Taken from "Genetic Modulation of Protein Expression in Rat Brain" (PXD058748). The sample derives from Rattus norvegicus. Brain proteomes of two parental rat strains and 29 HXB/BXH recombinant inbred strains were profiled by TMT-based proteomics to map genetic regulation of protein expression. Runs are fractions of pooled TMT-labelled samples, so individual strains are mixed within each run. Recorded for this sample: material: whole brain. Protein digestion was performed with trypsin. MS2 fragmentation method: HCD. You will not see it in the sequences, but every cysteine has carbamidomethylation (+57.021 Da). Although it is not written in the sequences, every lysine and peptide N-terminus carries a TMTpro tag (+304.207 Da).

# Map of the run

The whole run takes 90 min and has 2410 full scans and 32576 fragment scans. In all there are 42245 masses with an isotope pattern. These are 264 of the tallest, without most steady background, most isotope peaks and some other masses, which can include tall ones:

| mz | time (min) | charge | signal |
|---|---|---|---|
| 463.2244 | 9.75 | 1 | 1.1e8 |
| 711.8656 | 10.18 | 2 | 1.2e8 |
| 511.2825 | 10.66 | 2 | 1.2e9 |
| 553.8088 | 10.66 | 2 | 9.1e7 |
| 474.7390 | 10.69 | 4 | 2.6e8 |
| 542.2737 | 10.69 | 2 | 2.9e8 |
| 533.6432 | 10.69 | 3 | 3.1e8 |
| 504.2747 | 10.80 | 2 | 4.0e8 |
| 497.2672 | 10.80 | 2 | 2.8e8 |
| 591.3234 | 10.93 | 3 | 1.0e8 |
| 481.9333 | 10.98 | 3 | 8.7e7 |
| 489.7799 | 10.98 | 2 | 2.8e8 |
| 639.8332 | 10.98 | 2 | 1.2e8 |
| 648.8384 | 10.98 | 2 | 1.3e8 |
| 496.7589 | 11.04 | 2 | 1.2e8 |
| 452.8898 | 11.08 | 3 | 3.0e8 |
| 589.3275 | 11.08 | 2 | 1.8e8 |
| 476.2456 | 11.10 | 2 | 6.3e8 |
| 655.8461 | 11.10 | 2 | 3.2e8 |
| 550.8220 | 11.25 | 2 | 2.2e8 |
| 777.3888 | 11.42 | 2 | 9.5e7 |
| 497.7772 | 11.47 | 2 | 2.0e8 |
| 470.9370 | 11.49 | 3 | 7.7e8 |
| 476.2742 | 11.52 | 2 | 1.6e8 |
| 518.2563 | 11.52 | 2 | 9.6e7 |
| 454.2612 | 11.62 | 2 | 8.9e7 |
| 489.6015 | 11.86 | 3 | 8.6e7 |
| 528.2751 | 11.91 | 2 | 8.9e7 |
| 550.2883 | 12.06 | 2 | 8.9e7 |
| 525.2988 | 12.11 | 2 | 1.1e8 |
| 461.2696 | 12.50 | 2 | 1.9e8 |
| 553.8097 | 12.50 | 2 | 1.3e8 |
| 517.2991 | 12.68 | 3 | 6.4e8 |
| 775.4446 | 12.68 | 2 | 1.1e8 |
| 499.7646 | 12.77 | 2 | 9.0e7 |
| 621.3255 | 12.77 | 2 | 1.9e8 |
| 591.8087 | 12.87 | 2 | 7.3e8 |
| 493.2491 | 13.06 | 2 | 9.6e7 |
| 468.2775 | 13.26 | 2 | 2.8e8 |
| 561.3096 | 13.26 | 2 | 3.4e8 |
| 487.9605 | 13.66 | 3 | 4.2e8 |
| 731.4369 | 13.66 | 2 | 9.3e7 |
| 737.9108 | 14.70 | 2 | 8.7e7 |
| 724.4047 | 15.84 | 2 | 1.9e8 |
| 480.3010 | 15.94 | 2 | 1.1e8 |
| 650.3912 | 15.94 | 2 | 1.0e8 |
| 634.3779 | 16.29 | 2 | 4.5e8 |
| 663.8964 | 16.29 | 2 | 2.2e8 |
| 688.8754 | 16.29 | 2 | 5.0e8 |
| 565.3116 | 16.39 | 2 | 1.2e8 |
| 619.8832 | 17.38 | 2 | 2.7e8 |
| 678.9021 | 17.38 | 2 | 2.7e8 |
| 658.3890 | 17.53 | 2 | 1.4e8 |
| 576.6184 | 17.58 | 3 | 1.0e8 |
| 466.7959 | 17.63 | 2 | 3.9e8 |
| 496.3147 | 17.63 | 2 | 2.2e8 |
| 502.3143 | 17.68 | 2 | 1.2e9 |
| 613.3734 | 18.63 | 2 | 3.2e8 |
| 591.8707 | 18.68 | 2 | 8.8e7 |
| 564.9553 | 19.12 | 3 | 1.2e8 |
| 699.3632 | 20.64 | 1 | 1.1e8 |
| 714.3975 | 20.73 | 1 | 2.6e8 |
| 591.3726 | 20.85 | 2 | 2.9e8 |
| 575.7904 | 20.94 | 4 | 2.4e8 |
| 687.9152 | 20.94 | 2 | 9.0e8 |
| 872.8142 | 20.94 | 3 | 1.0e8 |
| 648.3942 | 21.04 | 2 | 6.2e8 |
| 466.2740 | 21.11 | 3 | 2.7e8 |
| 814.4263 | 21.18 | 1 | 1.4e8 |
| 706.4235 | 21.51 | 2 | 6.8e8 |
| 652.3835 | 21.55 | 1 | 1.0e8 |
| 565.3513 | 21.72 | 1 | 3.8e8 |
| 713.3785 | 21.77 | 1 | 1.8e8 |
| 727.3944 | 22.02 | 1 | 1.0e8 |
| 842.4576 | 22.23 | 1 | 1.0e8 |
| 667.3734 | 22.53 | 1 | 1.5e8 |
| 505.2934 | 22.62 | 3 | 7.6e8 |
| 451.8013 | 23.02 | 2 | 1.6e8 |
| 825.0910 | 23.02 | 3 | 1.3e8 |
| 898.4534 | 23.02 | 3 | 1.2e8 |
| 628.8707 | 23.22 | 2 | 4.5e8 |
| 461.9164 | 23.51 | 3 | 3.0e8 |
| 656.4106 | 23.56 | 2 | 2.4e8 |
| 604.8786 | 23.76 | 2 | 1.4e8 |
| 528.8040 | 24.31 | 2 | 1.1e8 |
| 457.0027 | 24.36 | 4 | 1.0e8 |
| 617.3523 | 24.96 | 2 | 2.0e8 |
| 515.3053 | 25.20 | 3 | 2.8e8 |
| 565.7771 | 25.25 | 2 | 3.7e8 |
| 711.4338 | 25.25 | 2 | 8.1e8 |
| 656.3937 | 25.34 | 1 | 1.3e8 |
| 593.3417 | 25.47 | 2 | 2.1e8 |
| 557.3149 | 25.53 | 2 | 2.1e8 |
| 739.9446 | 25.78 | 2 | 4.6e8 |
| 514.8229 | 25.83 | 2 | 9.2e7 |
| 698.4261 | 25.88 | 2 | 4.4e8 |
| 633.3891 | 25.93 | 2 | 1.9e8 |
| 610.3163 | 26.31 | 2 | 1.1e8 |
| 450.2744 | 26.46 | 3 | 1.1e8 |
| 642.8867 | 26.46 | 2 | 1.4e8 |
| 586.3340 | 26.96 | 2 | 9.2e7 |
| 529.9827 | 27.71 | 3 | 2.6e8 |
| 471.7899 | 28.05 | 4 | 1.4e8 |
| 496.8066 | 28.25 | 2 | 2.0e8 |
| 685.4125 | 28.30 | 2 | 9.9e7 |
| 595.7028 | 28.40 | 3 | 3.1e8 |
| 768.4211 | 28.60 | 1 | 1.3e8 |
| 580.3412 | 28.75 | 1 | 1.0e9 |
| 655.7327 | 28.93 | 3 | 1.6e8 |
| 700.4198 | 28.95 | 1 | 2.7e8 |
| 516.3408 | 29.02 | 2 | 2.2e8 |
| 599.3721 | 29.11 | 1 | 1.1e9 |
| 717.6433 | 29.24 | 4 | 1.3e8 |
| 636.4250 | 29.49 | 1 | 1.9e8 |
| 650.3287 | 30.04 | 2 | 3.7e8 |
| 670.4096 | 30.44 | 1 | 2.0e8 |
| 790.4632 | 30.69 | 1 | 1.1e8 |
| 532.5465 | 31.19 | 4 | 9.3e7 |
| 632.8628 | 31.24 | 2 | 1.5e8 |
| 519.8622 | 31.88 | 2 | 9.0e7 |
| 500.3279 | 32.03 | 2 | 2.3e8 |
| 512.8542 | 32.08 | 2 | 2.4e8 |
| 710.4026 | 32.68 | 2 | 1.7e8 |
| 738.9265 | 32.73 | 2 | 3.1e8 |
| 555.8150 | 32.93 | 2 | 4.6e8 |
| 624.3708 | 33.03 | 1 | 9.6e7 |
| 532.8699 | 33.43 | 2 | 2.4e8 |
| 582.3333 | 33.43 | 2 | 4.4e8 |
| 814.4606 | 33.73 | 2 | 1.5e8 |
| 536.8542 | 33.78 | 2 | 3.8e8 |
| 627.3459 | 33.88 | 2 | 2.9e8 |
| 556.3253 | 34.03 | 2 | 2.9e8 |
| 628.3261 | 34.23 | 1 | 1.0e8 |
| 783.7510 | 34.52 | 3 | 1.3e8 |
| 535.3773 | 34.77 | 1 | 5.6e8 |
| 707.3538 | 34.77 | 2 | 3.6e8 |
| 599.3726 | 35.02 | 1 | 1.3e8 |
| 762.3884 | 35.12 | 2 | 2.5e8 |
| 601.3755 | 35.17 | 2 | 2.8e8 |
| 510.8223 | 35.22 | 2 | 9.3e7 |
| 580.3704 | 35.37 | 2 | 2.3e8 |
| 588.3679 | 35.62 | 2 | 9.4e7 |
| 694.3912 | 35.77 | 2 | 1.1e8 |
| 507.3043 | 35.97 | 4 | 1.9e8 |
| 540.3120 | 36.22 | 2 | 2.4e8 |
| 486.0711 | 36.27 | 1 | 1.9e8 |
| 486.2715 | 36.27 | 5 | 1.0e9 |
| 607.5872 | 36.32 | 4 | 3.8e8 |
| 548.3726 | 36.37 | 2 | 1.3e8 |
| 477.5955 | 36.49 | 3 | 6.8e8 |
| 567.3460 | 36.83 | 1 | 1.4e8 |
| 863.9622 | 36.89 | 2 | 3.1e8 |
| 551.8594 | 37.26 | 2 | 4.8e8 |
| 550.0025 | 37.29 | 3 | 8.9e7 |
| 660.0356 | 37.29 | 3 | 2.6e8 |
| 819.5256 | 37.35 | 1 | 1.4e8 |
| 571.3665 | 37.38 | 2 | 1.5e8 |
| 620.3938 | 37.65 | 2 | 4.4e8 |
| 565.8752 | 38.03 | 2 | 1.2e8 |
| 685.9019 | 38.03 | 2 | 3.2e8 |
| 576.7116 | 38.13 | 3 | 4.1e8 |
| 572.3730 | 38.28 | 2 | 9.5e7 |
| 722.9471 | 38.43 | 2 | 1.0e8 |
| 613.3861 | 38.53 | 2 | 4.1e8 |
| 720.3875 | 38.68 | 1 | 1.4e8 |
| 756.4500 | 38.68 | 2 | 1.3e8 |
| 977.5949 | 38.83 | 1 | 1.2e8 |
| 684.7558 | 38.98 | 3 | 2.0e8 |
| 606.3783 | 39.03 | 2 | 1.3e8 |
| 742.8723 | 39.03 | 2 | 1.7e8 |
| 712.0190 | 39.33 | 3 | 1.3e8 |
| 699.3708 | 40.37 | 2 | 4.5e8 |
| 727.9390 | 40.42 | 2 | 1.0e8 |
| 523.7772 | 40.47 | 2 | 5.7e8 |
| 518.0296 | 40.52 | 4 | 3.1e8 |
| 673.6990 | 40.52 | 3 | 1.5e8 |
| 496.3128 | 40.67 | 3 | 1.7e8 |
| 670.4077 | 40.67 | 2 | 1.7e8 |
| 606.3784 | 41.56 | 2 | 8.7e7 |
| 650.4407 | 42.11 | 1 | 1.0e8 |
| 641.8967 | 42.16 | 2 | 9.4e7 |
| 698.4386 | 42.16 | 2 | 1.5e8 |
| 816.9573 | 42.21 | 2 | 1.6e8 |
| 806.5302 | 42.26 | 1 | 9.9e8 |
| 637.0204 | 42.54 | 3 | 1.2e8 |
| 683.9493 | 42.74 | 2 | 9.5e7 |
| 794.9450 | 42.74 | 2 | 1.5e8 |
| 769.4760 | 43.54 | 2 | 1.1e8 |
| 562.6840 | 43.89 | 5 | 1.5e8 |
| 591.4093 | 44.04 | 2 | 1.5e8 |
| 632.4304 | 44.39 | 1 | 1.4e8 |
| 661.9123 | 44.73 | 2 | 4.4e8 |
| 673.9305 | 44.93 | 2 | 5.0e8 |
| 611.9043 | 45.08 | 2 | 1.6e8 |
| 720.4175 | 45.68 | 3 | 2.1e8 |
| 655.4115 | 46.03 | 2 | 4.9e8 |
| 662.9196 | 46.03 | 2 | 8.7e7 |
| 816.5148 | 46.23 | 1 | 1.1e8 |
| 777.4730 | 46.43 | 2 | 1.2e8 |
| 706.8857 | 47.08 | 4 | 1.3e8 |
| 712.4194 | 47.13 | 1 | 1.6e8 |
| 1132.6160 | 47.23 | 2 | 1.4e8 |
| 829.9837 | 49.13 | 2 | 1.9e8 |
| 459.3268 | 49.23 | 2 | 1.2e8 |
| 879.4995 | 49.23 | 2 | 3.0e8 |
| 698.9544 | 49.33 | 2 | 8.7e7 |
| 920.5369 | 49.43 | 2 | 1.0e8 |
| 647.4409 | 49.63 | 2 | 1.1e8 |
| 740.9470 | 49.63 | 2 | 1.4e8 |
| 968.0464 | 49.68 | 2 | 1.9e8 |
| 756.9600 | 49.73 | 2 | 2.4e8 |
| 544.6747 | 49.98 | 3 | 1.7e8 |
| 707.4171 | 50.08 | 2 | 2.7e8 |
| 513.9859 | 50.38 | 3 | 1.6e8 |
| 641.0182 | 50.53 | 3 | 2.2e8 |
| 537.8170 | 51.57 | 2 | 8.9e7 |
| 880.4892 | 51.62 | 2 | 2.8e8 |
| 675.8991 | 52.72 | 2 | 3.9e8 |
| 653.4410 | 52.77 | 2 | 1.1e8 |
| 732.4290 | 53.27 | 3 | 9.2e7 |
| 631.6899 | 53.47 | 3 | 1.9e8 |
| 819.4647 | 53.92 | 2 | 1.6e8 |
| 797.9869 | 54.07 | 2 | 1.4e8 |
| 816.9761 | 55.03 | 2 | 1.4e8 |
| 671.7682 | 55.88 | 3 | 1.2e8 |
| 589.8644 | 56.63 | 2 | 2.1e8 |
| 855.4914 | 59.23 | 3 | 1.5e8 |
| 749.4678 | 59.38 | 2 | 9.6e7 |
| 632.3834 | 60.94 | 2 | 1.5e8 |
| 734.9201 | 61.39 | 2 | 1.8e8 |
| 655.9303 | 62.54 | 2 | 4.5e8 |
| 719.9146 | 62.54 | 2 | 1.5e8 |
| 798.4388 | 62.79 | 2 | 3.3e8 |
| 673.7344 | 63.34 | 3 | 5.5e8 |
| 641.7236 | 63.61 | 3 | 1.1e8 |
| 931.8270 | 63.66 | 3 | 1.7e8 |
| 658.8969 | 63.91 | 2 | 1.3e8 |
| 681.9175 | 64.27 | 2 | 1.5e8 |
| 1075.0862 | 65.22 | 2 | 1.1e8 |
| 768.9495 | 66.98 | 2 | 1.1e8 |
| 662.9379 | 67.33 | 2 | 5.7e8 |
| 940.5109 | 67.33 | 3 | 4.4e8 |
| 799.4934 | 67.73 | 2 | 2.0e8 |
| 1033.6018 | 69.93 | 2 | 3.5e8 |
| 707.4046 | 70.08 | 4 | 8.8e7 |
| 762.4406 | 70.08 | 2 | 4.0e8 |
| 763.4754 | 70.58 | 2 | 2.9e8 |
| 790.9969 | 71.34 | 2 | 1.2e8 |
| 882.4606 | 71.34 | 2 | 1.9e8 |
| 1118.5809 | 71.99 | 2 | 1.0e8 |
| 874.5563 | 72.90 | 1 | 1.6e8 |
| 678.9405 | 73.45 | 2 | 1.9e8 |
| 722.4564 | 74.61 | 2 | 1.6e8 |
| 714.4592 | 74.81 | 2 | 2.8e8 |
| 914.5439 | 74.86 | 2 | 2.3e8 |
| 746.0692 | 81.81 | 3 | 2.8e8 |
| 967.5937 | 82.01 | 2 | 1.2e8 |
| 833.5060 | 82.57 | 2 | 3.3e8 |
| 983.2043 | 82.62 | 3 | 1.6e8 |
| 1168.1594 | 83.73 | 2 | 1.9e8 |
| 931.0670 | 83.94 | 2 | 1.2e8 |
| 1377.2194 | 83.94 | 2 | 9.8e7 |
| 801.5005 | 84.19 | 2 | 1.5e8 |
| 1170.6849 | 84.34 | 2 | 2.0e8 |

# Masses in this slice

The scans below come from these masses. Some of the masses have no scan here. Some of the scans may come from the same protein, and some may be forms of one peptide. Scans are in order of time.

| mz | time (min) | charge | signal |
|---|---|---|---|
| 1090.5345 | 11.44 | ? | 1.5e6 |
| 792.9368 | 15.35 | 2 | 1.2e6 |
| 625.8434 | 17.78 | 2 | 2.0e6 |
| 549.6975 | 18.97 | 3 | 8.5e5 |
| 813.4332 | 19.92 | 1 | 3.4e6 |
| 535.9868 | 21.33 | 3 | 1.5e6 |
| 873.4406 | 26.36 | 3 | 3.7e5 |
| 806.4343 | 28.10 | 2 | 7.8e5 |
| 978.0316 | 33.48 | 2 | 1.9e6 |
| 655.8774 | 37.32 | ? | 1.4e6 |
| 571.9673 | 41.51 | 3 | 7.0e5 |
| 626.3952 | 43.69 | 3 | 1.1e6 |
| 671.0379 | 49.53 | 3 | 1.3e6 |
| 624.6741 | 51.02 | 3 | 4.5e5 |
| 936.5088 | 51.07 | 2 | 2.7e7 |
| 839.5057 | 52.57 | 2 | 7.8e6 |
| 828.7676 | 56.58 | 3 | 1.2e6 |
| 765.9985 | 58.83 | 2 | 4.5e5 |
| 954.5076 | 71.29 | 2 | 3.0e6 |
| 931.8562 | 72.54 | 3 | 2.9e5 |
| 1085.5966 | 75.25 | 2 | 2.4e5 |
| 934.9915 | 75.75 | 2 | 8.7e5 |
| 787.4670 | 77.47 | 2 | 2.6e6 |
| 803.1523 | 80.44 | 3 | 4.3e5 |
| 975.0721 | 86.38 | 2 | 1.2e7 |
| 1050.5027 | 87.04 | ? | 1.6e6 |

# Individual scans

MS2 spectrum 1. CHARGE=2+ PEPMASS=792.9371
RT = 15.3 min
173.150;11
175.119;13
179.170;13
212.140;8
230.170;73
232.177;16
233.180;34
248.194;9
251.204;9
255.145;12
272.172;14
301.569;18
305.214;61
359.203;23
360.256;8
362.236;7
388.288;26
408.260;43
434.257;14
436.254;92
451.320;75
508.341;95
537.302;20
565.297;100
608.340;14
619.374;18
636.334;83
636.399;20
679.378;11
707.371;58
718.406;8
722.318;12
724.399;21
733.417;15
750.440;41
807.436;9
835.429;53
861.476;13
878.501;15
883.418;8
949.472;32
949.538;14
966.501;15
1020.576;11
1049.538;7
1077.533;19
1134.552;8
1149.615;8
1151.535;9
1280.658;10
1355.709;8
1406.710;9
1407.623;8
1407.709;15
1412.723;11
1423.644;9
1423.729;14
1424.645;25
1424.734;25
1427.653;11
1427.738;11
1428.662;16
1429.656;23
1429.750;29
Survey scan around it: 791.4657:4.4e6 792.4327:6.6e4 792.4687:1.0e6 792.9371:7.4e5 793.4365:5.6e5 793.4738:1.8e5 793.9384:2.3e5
Peak labels: [(451.320, "y1"), (508.341, "y2"), (636.399, "y3"), (750.440, "y4"), (878.501, "y5"), (949.538, "y6"), (1020.576, "y7"), (1149.615, "y8"), (436.254, "b1"), (565.297, "b2"), (636.334, "b3"), (707.371, "b4"), (835.429, "b5"), (949.472, "b6"), (1077.533, "b7"), (1134.552, "b8"), (619.374, "y3-NH3"), (733.417, "y4-NH3"), (861.476, "y5-NH3"), (408.260, "a1"), (537.302, "a2"), (608.340, "a3"), (679.378, "a4"), (807.436, "a5"), (1049.538, "a7"), (305.214, "tag ion")]
Possible peptides:
1. MEAAQNQGK 0.99
Protein: Ribosome-binding protein 1 (Rrbp1, F1M853)

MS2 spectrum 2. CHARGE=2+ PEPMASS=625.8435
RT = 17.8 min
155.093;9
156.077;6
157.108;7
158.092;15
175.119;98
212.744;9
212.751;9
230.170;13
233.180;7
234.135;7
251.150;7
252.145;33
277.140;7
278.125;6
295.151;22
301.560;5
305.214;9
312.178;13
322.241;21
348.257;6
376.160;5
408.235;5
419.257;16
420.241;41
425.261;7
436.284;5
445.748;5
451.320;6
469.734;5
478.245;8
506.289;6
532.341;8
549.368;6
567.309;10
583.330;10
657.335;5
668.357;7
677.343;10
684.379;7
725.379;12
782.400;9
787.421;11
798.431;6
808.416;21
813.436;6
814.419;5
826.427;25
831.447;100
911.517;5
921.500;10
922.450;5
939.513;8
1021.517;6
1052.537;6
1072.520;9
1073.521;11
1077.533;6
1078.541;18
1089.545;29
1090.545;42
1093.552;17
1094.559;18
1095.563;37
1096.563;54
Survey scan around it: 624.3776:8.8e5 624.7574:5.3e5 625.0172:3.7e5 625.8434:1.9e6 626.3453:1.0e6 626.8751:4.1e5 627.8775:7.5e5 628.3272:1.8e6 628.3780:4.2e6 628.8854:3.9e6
Peak labels: [(175.119, "y1"), (312.178, "y2"), (425.261, "y3"), (583.330, "y5"), (684.379, "y6"), (831.447, "y7"), (420.241, "b1"), (567.309, "b2"), (668.357, "b3"), (725.379, "b4"), (826.427, "b5"), (939.513, "b6"), (157.108, "y1-H2O"), (158.092, "y1-NH3"), (295.151, "y2-NH3"), (408.235, "y3-NH3"), (813.436, "y7-H2O"), (814.419, "y7-NH3"), (808.416, "b5-H2O"), (921.500, "b6-H2O"), (798.431, "a5"), (911.517, "a6"), (251.150, "internal IH"), (305.214, "tag ion")]
Possible peptides:
1. DFTGTIHR 0.99
Protein: Potassium voltage-gated channel subfamily A member 1 (Kcna1, P10499)

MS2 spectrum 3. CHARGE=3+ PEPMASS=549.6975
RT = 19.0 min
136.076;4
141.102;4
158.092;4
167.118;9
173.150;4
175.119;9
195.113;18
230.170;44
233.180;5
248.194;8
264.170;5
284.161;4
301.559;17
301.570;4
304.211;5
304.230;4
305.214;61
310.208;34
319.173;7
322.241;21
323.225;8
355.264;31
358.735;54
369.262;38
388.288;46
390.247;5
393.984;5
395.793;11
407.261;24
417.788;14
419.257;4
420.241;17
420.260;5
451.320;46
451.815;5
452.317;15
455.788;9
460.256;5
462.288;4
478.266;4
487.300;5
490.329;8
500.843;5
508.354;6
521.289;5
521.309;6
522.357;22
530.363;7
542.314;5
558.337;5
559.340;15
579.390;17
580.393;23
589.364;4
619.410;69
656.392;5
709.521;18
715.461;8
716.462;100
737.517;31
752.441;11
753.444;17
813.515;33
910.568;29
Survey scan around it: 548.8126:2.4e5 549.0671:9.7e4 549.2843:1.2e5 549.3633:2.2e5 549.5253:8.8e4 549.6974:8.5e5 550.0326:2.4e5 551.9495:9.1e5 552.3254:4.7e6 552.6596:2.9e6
Peak labels: [(451.320, "y1"), (522.357, "y2"), (619.410, "y3"), (310.208, "y3^2"), (716.462, "y4"), (358.735, "y4^2"), (813.515, "y5"), (407.261, "y5^2"), (910.568, "y6"), (455.788, "y6^2"), (737.517, "b1"), (369.262, "b1^2"), (417.788, "b2^2"), (709.521, "a1"), (167.118, "internal PP-CO"), (195.113, "internal PP"), (460.256, "internal PPPPA"), (305.214, "tag ion")]
Possible peptides:
1. KPPPPAK 0.99
Protein: CD2-associated protein (Cd2ap, F1LRS8)

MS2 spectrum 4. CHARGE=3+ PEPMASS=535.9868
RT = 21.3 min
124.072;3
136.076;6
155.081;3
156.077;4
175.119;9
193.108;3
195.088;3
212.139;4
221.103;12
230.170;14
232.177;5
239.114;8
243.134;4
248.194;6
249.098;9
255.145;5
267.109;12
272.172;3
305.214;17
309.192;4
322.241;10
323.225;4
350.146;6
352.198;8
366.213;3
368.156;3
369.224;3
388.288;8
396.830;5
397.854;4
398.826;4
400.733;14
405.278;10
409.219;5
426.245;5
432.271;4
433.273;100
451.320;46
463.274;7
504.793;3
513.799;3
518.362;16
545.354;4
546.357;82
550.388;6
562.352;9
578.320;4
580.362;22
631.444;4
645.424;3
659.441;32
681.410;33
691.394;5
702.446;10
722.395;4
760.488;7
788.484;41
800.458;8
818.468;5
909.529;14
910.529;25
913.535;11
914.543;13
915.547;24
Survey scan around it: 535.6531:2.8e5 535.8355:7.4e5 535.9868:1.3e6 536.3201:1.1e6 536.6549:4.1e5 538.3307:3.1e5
Peak labels: [(451.320, "y1"), (580.362, "y2"), (681.410, "y3"), (818.468, "y4"), (433.273, "b1"), (546.357, "b2"), (659.441, "b3"), (788.484, "b4"), (463.274, "b5^2"), (513.799, "b6^2"), (578.320, "b7^2"), (562.352, "y2-H2O"), (800.458, "y4-H2O"), (400.733, "y4-H2O^2"), (504.793, "b6-H2O^2"), (405.278, "a1"), (518.362, "a2"), (631.444, "a3"), (760.488, "a4"), (221.103, "internal HT-H2O"), (239.114, "internal HT"), (243.134, "internal IE"), (249.098, "internal EH-H2O"), (267.109, "internal EH"), (350.146, "internal EHT-H2O"), (368.156, "internal EHT"), (305.214, "tag ion")]
Possible peptides:
1. QIIEHTEK 0.99
Protein: Diacylglycerol kinase (Dgkd, A0ABK0M875)

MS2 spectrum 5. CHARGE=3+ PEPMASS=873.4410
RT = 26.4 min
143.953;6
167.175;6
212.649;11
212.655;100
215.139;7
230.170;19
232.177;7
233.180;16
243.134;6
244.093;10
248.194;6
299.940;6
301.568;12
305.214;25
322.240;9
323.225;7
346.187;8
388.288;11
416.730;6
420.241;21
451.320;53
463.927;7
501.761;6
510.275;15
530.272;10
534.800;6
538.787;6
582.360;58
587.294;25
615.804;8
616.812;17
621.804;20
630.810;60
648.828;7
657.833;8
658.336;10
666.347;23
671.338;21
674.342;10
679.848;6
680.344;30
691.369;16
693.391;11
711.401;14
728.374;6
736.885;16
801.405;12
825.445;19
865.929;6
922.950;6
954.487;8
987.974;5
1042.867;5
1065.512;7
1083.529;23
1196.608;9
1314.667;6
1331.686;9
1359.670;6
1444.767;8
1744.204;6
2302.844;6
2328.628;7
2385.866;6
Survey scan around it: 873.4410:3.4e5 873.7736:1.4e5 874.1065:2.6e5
Peak labels: [(451.320, "y1"), (582.360, "y2"), (711.401, "y3"), (825.445, "y4"), (954.487, "y5"), (1083.529, "y6"), (1196.608, "y7"), (693.391, "y3-H2O"), (305.214, "tag ion")]
Possible peptides:
1. NRDVEM[Oxidation]GNSVIEENEMK 0.99
Protein: Excitatory amino acid transporter 1 (Slc1a3, P24942)

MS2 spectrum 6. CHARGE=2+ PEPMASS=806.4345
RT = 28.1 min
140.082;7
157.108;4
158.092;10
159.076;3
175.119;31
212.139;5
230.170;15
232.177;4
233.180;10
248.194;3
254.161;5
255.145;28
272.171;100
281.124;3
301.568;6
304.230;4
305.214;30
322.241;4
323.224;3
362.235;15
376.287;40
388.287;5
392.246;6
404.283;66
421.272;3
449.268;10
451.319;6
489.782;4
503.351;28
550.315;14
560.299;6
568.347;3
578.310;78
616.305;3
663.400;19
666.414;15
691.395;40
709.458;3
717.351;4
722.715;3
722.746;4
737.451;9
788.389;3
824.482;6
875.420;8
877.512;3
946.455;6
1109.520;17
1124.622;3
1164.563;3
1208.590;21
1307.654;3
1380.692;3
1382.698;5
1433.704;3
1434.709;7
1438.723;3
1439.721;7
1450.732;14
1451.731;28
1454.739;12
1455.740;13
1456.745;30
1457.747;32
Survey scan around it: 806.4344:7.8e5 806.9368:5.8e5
Peak labels: [(175.119, "y1"), (272.171, "y2"), (616.305, "y6"), (717.351, "y7"), (788.389, "y8"), (875.420, "y9"), (946.455, "y10"), (1109.520, "y11"), (1208.590, "y12"), (404.283, "b1"), (503.351, "b2"), (666.414, "b3"), (737.451, "b4"), (824.482, "b5"), (1124.622, "b9"), (157.108, "y1-H2O"), (158.092, "y1-NH3"), (254.161, "y2-H2O"), (255.145, "y2-NH3"), (877.512, "b6-H2O"), (376.287, "a1"), (709.458, "a4"), (159.076, "internal AS"), (305.214, "tag ion")]
Possible peptides:
1. VVYASATGASEPR 0.99
Protein: Protein strawberry notch homolog 1 (Sbno1, Q5BJL5)

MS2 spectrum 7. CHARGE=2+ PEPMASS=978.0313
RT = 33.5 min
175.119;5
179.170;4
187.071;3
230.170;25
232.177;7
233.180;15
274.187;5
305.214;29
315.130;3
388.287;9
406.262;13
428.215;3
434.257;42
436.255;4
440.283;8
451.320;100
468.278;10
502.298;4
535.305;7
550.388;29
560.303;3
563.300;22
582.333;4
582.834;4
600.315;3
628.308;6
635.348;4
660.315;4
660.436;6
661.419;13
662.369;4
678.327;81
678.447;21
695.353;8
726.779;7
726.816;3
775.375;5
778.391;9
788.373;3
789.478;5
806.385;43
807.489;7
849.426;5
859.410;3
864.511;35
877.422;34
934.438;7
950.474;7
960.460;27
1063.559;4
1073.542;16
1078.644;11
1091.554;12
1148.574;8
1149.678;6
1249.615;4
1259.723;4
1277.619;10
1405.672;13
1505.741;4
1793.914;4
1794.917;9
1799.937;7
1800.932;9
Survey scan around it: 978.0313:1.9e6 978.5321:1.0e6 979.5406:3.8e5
Peak labels: [(451.320, "y1"), (550.388, "y2"), (678.447, "y3"), (807.489, "y4"), (864.511, "y5"), (1078.644, "y7"), (1149.678, "y8"), (434.257, "b1"), (563.300, "b2"), (678.327, "b3"), (806.385, "b4"), (877.422, "b5"), (1091.554, "b7"), (1148.574, "b8"), (1277.619, "b9"), (1405.672, "b10"), (660.436, "y3-H2O"), (661.419, "y3-NH3"), (789.478, "y4-H2O"), (1259.723, "y9-H2O"), (660.315, "b3-H2O"), (788.373, "b4-H2O"), (859.410, "b5-H2O"), (960.460, "b6-H2O"), (1073.542, "b7-H2O"), (406.262, "a1"), (535.305, "a2"), (778.391, "a4"), (849.426, "a5"), (1063.559, "a7"), (1249.615, "a9"), (187.071, "internal GE"), (315.130, "internal DQA"), (428.215, "internal LGEQ"), (305.214, "tag ion")]
Possible peptides:
1. EEDQATLGEQVK 0.99
Protein: Serine/Arginine-related protein 53 (Rsrc1, Q5PPJ2)

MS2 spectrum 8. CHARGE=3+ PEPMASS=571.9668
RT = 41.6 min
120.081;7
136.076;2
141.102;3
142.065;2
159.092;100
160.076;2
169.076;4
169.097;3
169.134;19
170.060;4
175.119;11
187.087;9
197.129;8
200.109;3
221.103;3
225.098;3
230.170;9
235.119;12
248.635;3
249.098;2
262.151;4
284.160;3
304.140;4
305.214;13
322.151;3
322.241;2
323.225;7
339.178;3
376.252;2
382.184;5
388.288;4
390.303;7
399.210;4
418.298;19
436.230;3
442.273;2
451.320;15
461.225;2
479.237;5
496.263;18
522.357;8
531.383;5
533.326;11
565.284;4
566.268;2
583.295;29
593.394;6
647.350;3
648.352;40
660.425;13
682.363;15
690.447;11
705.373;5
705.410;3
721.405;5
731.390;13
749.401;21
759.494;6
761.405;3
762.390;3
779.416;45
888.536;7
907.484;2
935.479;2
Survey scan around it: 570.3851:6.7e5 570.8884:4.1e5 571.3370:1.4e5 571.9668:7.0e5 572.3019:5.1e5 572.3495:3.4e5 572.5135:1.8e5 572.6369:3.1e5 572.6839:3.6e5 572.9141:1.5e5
Peak labels: [(175.119, "y1"), (262.151, "y2"), (399.210, "y3"), (200.109, "y3^2"), (496.263, "y4"), (248.635, "y4^2"), (583.295, "y5"), (682.363, "y6"), (779.416, "y7"), (418.298, "b1"), (533.326, "b2"), (648.352, "b3"), (749.401, "b4"), (935.479, "b5"), (382.184, "y3-NH3"), (479.237, "y4-NH3"), (565.284, "y5-H2O"), (566.268, "y5-NH3"), (761.405, "y7-H2O"), (762.390, "y7-NH3"), (731.390, "b4-H2O"), (390.303, "a1"), (721.405, "a4"), (907.484, "a5"), (169.134, "internal PV-CO"), (197.129, "internal PV"), (225.098, "internal HS"), (235.119, "internal PH"), (284.160, "internal PVS"), (304.140, "internal SPH-H2O"), (322.151, "internal SPH"), (159.092, "imm W"), (305.214, "tag ion")]
Possible peptides:
1. LDDTWPVSPHSR 0.99
Protein: HCLS1-associated protein X-1 (Hax1, Q7TSE9)

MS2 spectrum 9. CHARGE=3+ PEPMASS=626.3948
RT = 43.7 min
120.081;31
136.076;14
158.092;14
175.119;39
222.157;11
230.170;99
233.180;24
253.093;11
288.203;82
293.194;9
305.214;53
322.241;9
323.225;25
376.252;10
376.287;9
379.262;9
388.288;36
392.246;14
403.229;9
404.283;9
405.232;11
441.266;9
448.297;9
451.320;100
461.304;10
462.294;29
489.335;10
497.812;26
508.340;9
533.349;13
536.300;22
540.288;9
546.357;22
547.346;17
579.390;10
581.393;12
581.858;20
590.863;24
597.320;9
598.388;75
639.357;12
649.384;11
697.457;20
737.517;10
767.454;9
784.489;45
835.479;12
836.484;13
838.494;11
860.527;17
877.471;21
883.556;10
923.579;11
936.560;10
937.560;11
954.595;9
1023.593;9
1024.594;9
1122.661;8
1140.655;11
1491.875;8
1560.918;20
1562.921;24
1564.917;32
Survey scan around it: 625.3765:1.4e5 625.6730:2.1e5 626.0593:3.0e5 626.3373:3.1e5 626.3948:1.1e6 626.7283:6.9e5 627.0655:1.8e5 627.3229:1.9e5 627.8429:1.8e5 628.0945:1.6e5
Peak labels: [(451.320, "y1"), (598.388, "y2"), (697.457, "y3"), (784.489, "y4"), (883.556, "y5"), (954.595, "y6"), (1140.655, "y8"), (737.517, "b1"), (923.579, "b3"), (462.294, "b3^2"), (497.812, "b4^2"), (547.346, "b5^2"), (590.863, "b6^2"), (767.454, "y4-NH3"), (937.560, "y6-NH3"), (581.858, "b6-H2O^2"), (120.081, "imm F"), (305.214, "tag ion")]
Possible peptides:
1. KGEAVSVFK 0.99
Protein: Bardet-Biedl syndrome 7 protein homolog (Bbs7, Q66H90)

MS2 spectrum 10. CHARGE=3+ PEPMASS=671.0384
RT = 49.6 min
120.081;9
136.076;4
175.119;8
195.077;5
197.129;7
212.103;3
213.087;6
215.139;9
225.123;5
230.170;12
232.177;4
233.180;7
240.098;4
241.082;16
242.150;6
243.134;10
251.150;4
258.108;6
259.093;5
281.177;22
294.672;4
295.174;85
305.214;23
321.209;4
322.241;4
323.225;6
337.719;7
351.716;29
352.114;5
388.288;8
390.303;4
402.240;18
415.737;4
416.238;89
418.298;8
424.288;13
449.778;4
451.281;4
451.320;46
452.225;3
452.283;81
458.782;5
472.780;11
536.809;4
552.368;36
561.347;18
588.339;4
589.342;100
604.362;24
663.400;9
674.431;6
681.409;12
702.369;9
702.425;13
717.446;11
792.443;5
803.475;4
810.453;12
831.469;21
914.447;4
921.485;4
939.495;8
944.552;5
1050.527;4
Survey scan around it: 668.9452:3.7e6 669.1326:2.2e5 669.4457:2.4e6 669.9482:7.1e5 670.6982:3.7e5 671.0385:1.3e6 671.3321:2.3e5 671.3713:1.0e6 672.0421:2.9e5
Peak labels: [(451.320, "y1"), (552.368, "y2"), (681.409, "y3"), (810.453, "y4"), (939.495, "y5"), (452.283, "b1"), (589.342, "b2"), (295.174, "b2^2"), (702.425, "b3"), (351.716, "b3^2"), (831.469, "b4"), (416.238, "b4^2"), (944.552, "b5"), (472.780, "b5^2"), (536.809, "b6^2"), (663.400, "y3-H2O"), (792.443, "y4-H2O"), (921.485, "y5-H2O"), (1050.527, "y6-NH3"), (424.288, "a1"), (561.347, "a2"), (674.431, "a3"), (803.475, "a4"), (215.139, "internal LE-CO"), (225.123, "internal LE-H2O"), (240.098, "internal QE-H2O"), (241.082, "internal EE-H2O"), (242.150, "internal IQ"), (243.134, "internal LE"), (251.150, "internal HL"), (258.108, "internal QE"), (259.093, "internal EE"), (120.081, "imm F"), (305.214, "tag ion")]
Possible peptides:
1. FHLEIQEEETK 0.99
Protein: Vasoactive intestinal polypeptide receptor 2 (Vipr2, P35000)

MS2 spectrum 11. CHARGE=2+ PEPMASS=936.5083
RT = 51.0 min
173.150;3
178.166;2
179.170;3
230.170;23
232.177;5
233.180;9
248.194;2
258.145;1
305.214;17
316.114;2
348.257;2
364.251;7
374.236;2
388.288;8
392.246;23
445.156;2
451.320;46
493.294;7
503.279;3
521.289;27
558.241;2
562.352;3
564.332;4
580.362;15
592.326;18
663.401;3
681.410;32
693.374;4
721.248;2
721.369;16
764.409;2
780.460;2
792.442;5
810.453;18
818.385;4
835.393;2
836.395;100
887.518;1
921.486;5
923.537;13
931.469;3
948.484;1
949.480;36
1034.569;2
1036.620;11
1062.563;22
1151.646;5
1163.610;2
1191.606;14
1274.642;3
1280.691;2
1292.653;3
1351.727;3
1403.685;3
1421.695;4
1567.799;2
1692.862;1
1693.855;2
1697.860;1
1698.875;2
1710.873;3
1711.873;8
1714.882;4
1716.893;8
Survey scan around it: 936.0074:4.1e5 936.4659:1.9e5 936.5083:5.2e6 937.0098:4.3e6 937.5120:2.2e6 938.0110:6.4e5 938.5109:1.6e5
Peak labels: [(451.320, "y1"), (580.362, "y2"), (681.410, "y3"), (810.453, "y4"), (923.537, "y5"), (1036.620, "y6"), (1151.646, "y7"), (1280.691, "y8"), (1351.727, "y9"), (392.246, "b1"), (521.289, "b2"), (592.326, "b3"), (721.369, "b4"), (836.395, "b5"), (949.480, "b6"), (1062.563, "b7"), (1191.606, "b8"), (1292.653, "b9"), (1421.695, "b10"), (562.352, "y2-H2O"), (663.401, "y3-H2O"), (792.442, "y4-H2O"), (503.279, "b2-H2O"), (818.385, "b5-H2O"), (931.469, "b6-H2O"), (1274.642, "b9-H2O"), (1403.685, "b10-H2O"), (364.251, "a1"), (493.294, "a2"), (564.332, "a3"), (693.374, "a4"), (921.486, "a6"), (1034.569, "a7"), (1163.610, "a8"), (316.114, "internal AED"), (445.156, "internal EAED"), (305.214, "tag ion")]
Possible peptides:
1. SEAEDILETEK 0.99
Protein: Plasminogen receptor (KT) (Plgrkt, D4ACN8)

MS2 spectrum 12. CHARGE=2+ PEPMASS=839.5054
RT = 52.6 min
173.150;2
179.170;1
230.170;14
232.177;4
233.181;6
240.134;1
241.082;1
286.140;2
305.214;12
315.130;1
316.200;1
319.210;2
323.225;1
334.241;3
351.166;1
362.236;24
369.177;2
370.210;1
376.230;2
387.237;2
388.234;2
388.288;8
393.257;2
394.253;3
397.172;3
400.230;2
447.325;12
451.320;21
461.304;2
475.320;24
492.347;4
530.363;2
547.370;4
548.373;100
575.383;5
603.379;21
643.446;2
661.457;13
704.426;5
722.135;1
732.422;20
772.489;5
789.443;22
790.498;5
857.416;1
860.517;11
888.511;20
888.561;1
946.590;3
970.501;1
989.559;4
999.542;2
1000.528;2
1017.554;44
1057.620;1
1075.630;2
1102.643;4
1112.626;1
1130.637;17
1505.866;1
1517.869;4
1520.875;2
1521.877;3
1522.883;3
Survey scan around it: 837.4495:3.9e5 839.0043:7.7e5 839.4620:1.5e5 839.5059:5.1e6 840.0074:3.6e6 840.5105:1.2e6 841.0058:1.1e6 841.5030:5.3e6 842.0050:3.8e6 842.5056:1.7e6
Peak labels: [(451.320, "y1"), (548.373, "y2"), (661.457, "y3"), (790.498, "y4"), (946.590, "y6"), (1075.630, "y7"), (362.236, "b1"), (475.320, "b2"), (603.379, "b3"), (732.422, "b4"), (789.443, "b5"), (888.511, "b6"), (1017.554, "b7"), (1130.637, "b8"), (530.363, "y2-H2O"), (643.446, "y3-H2O"), (772.489, "y4-H2O"), (1057.620, "y7-H2O"), (999.542, "b7-H2O"), (1000.528, "b7-NH3"), (1112.626, "b8-H2O"), (334.241, "a1"), (447.325, "a2"), (575.383, "a3"), (704.426, "a4"), (860.517, "a6"), (989.559, "a7"), (1102.643, "a8"), (286.140, "internal EGV"), (315.130, "internal QEG"), (305.214, "tag ion")]
Possible peptides:
1. GLQEGVELPK 0.99
Protein: NFKB inhibitor interacting Ras-like 1 (Nkiras1, A0A8I6APQ3)

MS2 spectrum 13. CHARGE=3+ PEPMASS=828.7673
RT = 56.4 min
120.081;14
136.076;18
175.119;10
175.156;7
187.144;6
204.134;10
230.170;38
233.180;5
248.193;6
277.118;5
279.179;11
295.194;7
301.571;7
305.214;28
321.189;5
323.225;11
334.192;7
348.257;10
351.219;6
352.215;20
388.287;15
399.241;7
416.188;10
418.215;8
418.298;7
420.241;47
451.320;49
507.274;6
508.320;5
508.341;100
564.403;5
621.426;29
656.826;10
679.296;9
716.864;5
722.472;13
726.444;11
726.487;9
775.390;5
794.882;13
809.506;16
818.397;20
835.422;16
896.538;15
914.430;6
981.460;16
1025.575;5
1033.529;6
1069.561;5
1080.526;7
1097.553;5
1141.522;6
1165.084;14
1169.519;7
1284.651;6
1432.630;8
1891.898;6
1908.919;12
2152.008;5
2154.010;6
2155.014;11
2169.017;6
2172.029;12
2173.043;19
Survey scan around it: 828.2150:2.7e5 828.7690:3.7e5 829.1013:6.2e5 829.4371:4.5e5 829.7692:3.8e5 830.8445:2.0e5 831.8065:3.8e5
Peak labels: [(451.320, "y1"), (508.341, "y2"), (621.426, "y3"), (722.472, "y4"), (809.506, "y5"), (896.538, "y6"), (1025.575, "y7"), (420.241, "b1"), (507.274, "b2"), (835.422, "b5"), (418.215, "b5^2"), (1097.553, "b7"), (656.826, "b9^2"), (794.882, "b11^2"), (818.397, "b5-NH3"), (981.460, "b6-NH3"), (1080.526, "b7-NH3"), (1069.561, "a7"), (277.118, "internal FE"), (416.188, "internal SGRD"), (120.081, "imm F"), (136.076, "imm Y"), (305.214, "tag ion")]
Possible peptides:
1. DSGRDYVSQFESSTLGK 0.99
Protein: Apolipoprotein A-I (Apoa1, P04639)

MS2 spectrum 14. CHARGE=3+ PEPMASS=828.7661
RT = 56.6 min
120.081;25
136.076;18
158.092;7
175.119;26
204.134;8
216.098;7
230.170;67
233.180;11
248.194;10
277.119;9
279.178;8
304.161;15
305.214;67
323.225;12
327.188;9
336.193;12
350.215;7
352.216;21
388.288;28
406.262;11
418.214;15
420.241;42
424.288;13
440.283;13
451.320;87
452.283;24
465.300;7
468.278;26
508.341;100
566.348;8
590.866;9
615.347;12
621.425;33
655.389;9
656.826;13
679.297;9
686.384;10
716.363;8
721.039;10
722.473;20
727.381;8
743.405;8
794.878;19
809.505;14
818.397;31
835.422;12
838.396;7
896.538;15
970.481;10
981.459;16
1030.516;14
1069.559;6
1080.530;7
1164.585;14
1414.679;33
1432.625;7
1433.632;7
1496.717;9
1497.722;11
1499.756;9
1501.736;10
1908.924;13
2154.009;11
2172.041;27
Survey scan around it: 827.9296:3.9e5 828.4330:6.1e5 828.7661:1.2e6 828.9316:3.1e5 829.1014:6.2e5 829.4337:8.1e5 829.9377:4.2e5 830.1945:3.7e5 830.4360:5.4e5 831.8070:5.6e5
The same precursor as scan 13 and at about the same time. Recurring here: that scan's b9^2, b11^2, y1, y2, y3, y4, y5 and y6.
Peak labels: [(451.320, "y1"), (508.341, "y2"), (621.425, "y3"), (722.473, "y4"), (809.505, "y5"), (896.538, "y6"), (420.241, "b1"), (835.422, "b5"), (418.214, "b5^2"), (656.826, "b9^2"), (794.878, "b11^2"), (838.396, "b12^2"), (818.397, "b5-NH3"), (981.459, "b6-NH3"), (1080.530, "b7-NH3"), (216.098, "internal SQ"), (277.119, "internal FE"), (120.081, "imm F"), (136.076, "imm Y"), (305.214, "tag ion")]
Possible peptides:
1. DSGRDYVSQFESSTLGK 0.99
Protein: Apolipoprotein A-I (Apoa1, P04639)

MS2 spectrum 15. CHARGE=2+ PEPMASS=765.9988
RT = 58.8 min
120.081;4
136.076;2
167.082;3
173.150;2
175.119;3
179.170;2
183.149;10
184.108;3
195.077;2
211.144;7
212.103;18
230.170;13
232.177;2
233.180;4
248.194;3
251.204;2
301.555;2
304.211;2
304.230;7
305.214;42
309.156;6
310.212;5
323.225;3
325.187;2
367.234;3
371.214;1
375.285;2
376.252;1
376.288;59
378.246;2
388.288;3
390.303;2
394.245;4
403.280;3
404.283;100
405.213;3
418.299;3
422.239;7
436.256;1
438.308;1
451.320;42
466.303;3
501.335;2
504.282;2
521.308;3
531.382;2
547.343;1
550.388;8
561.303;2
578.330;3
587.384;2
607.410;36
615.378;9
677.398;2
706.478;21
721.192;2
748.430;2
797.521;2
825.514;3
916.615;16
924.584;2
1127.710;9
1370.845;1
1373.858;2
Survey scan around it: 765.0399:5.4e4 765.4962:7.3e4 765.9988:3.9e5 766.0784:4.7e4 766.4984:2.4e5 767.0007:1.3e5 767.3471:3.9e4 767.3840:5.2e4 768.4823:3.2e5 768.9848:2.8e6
Peak labels: [(451.320, "y1"), (550.388, "y2"), (607.410, "y3"), (706.478, "y4"), (916.615, "y6"), (1127.710, "y8"), (404.283, "b1"), (501.335, "b2"), (615.378, "b3"), (825.514, "b5"), (924.584, "b6"), (376.288, "a1"), (587.384, "a3"), (797.521, "a5"), (183.149, "internal PI-CO"), (184.108, "internal PN-CO"), (211.144, "internal PI"), (212.103, "internal PN"), (309.156, "internal PNP"), (310.212, "internal PIV"), (325.187, "internal NPI"), (367.234, "internal PIVG"), (422.239, "internal PNPI"), (466.303, "internal PIVGV"), (521.308, "internal PNPIV"), (578.330, "internal PNPIVG"), (305.214, "tag ion")]
Possible peptides:
1. VPNPIVGVK 0.99
Protein: Poly(A) polymerase (Papola, A0A8I6A6U9)

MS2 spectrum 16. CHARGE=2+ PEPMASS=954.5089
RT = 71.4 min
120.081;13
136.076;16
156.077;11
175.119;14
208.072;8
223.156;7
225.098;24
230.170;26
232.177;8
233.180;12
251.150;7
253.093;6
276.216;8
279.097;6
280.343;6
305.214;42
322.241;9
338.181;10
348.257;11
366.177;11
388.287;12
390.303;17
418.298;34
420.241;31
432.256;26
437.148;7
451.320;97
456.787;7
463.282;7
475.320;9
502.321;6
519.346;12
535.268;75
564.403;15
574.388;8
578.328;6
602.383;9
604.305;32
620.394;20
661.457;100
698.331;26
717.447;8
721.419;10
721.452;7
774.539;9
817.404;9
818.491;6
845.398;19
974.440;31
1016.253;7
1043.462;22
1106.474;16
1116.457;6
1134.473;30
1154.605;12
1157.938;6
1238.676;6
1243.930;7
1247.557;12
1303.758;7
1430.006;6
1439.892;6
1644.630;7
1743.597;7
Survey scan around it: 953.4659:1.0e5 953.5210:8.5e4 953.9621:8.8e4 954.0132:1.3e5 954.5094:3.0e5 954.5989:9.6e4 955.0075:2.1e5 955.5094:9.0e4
Peak labels: [(451.320, "y1"), (564.403, "y2"), (661.457, "y3"), (774.539, "y4"), (420.241, "b1"), (535.268, "b2"), (698.331, "b3"), (845.398, "b4"), (974.440, "b5"), (1134.473, "b6"), (1247.557, "b7"), (1116.457, "b6-H2O"), (817.404, "a4"), (1106.474, "a6"), (279.097, "internal DY"), (437.148, "internal FEC"), (120.081, "imm F"), (136.076, "imm Y"), (305.214, "tag ion")]
Possible peptides:
1. DDYFECIPLK 0.99
Protein: Calmin (Clmn, A0A8I5ZQ75)

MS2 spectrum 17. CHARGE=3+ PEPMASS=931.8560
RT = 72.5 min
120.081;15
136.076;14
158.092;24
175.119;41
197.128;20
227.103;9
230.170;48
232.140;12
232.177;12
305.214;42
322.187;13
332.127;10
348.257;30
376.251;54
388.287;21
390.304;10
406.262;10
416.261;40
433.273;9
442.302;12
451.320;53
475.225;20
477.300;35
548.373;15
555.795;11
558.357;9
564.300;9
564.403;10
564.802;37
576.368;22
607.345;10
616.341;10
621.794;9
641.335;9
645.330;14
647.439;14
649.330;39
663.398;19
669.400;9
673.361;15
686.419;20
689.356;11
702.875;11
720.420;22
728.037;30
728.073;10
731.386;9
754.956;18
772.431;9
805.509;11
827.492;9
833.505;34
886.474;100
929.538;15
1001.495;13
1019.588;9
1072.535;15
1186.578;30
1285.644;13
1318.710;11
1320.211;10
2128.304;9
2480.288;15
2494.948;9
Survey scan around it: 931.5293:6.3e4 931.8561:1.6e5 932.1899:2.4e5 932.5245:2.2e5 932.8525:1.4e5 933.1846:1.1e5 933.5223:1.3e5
Peak labels: [(175.119, "y1"), (232.140, "y2"), (416.261, "y4"), (616.341, "y6"), (673.361, "y7"), (772.431, "y8"), (886.474, "y9"), (1001.495, "y10"), (1072.535, "y11"), (1186.578, "y12"), (1285.644, "y13"), (376.251, "b1"), (477.300, "b2"), (576.368, "b3"), (663.398, "b4"), (720.420, "b5"), (833.505, "b6"), (1019.588, "b7"), (754.956, "b9^2"), (158.092, "y1-NH3"), (558.357, "b3-H2O"), (348.257, "a1"), (548.373, "a3"), (805.509, "a6"), (305.214, "tag ion")]
Possible peptides:
1. ATVSGLWGKVNADNVGAEALGR 0.99
Protein: Hemoglobin subunit beta-2 (P11517) (or a close relative)

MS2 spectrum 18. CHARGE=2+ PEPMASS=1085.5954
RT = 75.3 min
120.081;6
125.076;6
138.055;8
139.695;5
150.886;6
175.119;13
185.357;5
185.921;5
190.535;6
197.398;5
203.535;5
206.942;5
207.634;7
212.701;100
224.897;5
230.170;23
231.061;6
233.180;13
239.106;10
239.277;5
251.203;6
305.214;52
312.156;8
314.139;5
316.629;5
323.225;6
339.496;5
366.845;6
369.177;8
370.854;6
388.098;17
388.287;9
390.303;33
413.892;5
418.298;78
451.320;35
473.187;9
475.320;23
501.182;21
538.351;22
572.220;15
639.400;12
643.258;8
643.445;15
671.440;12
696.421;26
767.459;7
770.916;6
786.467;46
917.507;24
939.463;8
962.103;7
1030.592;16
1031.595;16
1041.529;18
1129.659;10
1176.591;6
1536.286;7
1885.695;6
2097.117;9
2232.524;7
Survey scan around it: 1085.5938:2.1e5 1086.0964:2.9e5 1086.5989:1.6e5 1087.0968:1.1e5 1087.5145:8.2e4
Peak labels: [(451.320, "y1"), (538.351, "y2"), (639.400, "y3"), (696.421, "y4"), (767.459, "y5"), (1041.529, "y7"), (418.298, "b1"), (475.320, "b2"), (671.440, "b4"), (786.467, "b5"), (917.507, "b6"), (1030.592, "b7"), (1129.659, "b8"), (390.303, "a1"), (643.445, "a4"), (312.156, "internal PVD"), (369.177, "internal GPVD"), (305.214, "tag ion"), (1031.595, "b7 M+1")]
Possible peptides:
1. LGPVDMLVNCAGTSK 0.99
Protein: 3-dehydrosphinganine reductase (Kdsr, A0A8I6AMK1)

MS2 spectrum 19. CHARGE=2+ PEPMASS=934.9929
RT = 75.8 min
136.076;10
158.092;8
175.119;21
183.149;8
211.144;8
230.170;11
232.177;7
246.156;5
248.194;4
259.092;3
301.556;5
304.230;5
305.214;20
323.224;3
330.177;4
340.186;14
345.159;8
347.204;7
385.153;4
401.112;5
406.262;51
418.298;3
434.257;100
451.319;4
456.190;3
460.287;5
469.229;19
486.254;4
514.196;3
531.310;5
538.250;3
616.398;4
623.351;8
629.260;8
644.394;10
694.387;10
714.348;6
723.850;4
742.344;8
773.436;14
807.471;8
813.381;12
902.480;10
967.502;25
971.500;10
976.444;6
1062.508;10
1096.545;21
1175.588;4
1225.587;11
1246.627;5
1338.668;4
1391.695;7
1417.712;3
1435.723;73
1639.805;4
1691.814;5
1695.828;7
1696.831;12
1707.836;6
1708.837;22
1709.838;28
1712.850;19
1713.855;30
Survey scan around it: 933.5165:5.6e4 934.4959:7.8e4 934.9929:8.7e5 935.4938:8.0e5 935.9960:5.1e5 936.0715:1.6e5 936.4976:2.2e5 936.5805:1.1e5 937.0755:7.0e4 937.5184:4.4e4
Peak labels: [(175.119, "y1"), (246.156, "y2"), (347.204, "y3"), (460.287, "y4"), (623.351, "y5"), (694.387, "y6"), (807.471, "y7"), (967.502, "y8"), (1096.545, "y9"), (1225.587, "y10"), (1338.668, "y11"), (1435.723, "y12"), (434.257, "b1"), (531.310, "b2"), (644.394, "b3"), (773.436, "b4"), (902.480, "b5"), (1062.508, "b6"), (1175.588, "b7"), (1246.627, "b8"), (158.092, "y1-NH3"), (330.177, "y3-NH3"), (1417.712, "y12-H2O"), (1391.695, "b9-H2O"), (406.262, "a1"), (616.398, "a3"), (183.149, "internal PL-CO"), (211.144, "internal PL"), (259.092, "internal EE"), (340.186, "internal PLE"), (345.159, "internal CLA"), (469.229, "internal PLEE"), (629.260, "internal PLEEC"), (742.344, "internal PLEECL"), (136.076, "imm Y"), (305.214, "tag ion")]
Possible peptides:
1. EPLEECLAYLTAR 0.99
Protein: FAD synthase (rCG_62600, A6J6F7)

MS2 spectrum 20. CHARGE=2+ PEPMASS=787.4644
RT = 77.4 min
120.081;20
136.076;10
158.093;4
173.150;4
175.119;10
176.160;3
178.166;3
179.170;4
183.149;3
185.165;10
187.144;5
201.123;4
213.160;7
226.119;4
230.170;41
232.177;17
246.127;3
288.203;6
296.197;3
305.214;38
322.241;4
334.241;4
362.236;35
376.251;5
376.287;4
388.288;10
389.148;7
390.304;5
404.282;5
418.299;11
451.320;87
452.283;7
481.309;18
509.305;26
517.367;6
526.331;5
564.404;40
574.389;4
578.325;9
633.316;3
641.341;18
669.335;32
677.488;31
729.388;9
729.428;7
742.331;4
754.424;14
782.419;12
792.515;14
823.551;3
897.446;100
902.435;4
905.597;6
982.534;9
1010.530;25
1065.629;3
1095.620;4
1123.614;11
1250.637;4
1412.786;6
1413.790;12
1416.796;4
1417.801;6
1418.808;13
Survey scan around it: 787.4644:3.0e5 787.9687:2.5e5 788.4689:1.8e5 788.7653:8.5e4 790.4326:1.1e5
Peak labels: [(451.320, "y1"), (564.404, "y2"), (677.488, "y3"), (792.515, "y4"), (905.597, "y5"), (1065.629, "y6"), (362.236, "b1"), (509.305, "b2"), (669.335, "b3"), (782.419, "b4"), (897.446, "b5"), (1010.530, "b6"), (1123.614, "b7"), (334.241, "a1"), (481.309, "a2"), (641.341, "a3"), (754.424, "a4"), (982.534, "a6"), (1095.620, "a7"), (389.148, "internal CID"), (120.081, "imm F"), (305.214, "tag ion")]
Possible peptides:
1. GFCIDILK 0.99
Protein: Glutamate receptor ionotropic, NMDA 2A (Grin2a, Q00959) (or a close relative)

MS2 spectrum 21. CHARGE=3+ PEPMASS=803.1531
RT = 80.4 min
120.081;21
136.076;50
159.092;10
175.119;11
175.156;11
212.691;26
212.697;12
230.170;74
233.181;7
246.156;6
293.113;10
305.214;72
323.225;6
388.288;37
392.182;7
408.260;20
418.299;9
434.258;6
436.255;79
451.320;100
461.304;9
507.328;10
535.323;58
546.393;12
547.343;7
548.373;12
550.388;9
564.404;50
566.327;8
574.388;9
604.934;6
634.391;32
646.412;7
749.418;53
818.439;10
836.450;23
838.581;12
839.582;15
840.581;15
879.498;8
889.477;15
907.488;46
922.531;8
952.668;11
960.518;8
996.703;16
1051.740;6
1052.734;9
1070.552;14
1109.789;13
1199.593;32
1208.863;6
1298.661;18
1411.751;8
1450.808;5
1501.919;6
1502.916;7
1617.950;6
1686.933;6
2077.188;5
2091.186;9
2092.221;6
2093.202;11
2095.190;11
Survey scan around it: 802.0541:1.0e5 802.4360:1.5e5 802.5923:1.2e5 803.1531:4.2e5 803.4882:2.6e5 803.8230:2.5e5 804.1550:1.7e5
Peak labels: [(451.320, "y1"), (564.404, "y2"), (996.703, "y3"), (1109.789, "y4"), (1208.863, "y5"), (604.934, "y5^2"), (436.255, "b1"), (535.323, "b2"), (634.391, "b3"), (749.418, "b4"), (836.450, "b5"), (907.488, "b6"), (1070.552, "b7"), (1199.593, "b8"), (1298.661, "b9"), (1411.751, "b10"), (922.531, "b11^2"), (546.393, "y2-H2O"), (818.439, "b5-H2O"), (889.477, "b6-H2O"), (408.260, "a1"), (507.328, "a2"), (879.498, "a6"), (293.113, "internal YE"), (392.182, "internal YEV"), (136.076, "imm Y"), (305.214, "tag ion")]
Possible peptides:
1. MVVDSAYEVIKLK 0.99
Protein: L-lactate dehydrogenase B chain (Ldhb, P42123)

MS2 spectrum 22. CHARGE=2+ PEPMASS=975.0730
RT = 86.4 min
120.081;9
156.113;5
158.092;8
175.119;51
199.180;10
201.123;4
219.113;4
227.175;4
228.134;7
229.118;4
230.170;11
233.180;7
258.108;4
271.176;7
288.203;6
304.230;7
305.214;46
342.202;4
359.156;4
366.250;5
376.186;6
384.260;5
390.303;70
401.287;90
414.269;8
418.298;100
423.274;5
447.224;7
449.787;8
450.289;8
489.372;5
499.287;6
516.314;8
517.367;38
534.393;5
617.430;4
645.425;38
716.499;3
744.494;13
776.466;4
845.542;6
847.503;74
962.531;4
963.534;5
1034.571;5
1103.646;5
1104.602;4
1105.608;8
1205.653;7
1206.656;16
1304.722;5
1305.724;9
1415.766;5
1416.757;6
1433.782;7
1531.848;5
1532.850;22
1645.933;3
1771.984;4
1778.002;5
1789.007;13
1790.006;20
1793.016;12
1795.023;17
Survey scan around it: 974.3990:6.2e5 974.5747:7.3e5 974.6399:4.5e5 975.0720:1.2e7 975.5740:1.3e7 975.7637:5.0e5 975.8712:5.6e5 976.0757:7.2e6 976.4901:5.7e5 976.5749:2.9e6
Peak labels: [(175.119, "y1"), (288.203, "y2"), (401.287, "y3"), (516.314, "y4"), (776.466, "y6"), (847.503, "y7"), (962.531, "y8"), (1104.602, "y10"), (1205.653, "y11"), (1304.722, "y12"), (1531.848, "y14"), (418.298, "b1"), (517.367, "b2"), (645.425, "b3"), (744.494, "b4"), (845.542, "b5"), (158.092, "y1-NH3"), (271.176, "y2-NH3"), (384.260, "y3-NH3"), (499.287, "y4-NH3"), (390.303, "a1"), (489.372, "a2"), (617.430, "a3"), (716.499, "a4"), (199.180, "internal LI-CO"), (201.123, "internal VT"), (219.113, "internal AF"), (227.175, "internal LI"), (228.134, "internal VQ"), (229.118, "internal LD"), (258.108, "internal AAD"), (342.202, "internal LDL"), (359.156, "internal TAAD"), (376.186, "internal FLD"), (447.224, "internal DAFL"), (120.081, "imm F"), (305.214, "tag ion")]
Possible peptides:
1. IVQVTAADAFLDLIR 0.99
Protein: Excitatory amino acid transporter 1 (Slc1a3, P24942)

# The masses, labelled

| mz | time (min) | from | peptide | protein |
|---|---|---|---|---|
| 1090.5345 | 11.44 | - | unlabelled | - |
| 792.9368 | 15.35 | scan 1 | MEAAQNQGK | Rrbp1 |
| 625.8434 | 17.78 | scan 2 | DFTGTIHR | Kcna1 |
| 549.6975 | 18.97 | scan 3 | KPPPPAK | Cd2ap |
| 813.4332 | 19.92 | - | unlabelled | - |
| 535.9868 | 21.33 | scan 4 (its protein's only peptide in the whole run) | QIIEHTEK | Dgkd (rests on one peptide) |
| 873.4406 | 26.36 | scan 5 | NRDVEM[Oxidation]GNSVIEENEMK | Slc1a3 |
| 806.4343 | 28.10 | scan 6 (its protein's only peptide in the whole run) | VVYASATGASEPR | Sbno1 (rests on one peptide) |
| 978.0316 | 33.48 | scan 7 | EEDQATLGEQVK | Rsrc1 |
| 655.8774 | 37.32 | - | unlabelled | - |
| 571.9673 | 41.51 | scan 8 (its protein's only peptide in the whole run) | LDDTWPVSPHSR | Hax1 (rests on one peptide) |
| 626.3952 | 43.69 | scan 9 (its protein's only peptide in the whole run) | KGEAVSVFK | Bbs7 (rests on one peptide) |
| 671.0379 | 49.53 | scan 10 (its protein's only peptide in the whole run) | FHLEIQEEETK | Vipr2 (rests on one peptide) |
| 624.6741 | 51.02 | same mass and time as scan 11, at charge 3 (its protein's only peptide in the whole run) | SEAEDILETEK | Plgrkt (rests on one peptide) |
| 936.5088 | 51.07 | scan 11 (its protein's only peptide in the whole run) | SEAEDILETEK | Plgrkt (rests on one peptide) |
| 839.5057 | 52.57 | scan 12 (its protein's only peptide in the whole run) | GLQEGVELPK | Nkiras1 (rests on one peptide) |
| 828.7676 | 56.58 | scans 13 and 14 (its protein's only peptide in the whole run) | DSGRDYVSQFESSTLGK | Apoa1 (rests on one peptide) |
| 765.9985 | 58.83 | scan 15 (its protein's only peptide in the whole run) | VPNPIVGVK | Papola (rests on one peptide) |
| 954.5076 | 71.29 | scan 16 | DDYFECIPLK | Clmn |
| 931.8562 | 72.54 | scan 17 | ATVSGLWGKVNADNVGAEALGR | Hemoglobin subunit beta-2 (P11517) (or a close relative) |
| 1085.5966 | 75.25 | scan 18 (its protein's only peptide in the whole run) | LGPVDMLVNCAGTSK | Kdsr (rests on one peptide) |
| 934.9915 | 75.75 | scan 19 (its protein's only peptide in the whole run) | EPLEECLAYLTAR | FAD synthase (A6J6F7) (rests on one peptide) |
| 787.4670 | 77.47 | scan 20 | GFCIDILK | Grin2a (or a close relative) |
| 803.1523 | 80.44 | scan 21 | MVVDSAYEVIKLK | Ldhb |
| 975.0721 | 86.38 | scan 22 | IVQVTAADAFLDLIR | Slc1a3 |
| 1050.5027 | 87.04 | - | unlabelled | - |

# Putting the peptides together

- Scans 5 and 22: 2 peptides of Excitatory amino acid transporter 1 (Slc1a3, P24942). These scans cover residues 161-175 and 504-520 of its 543 residues.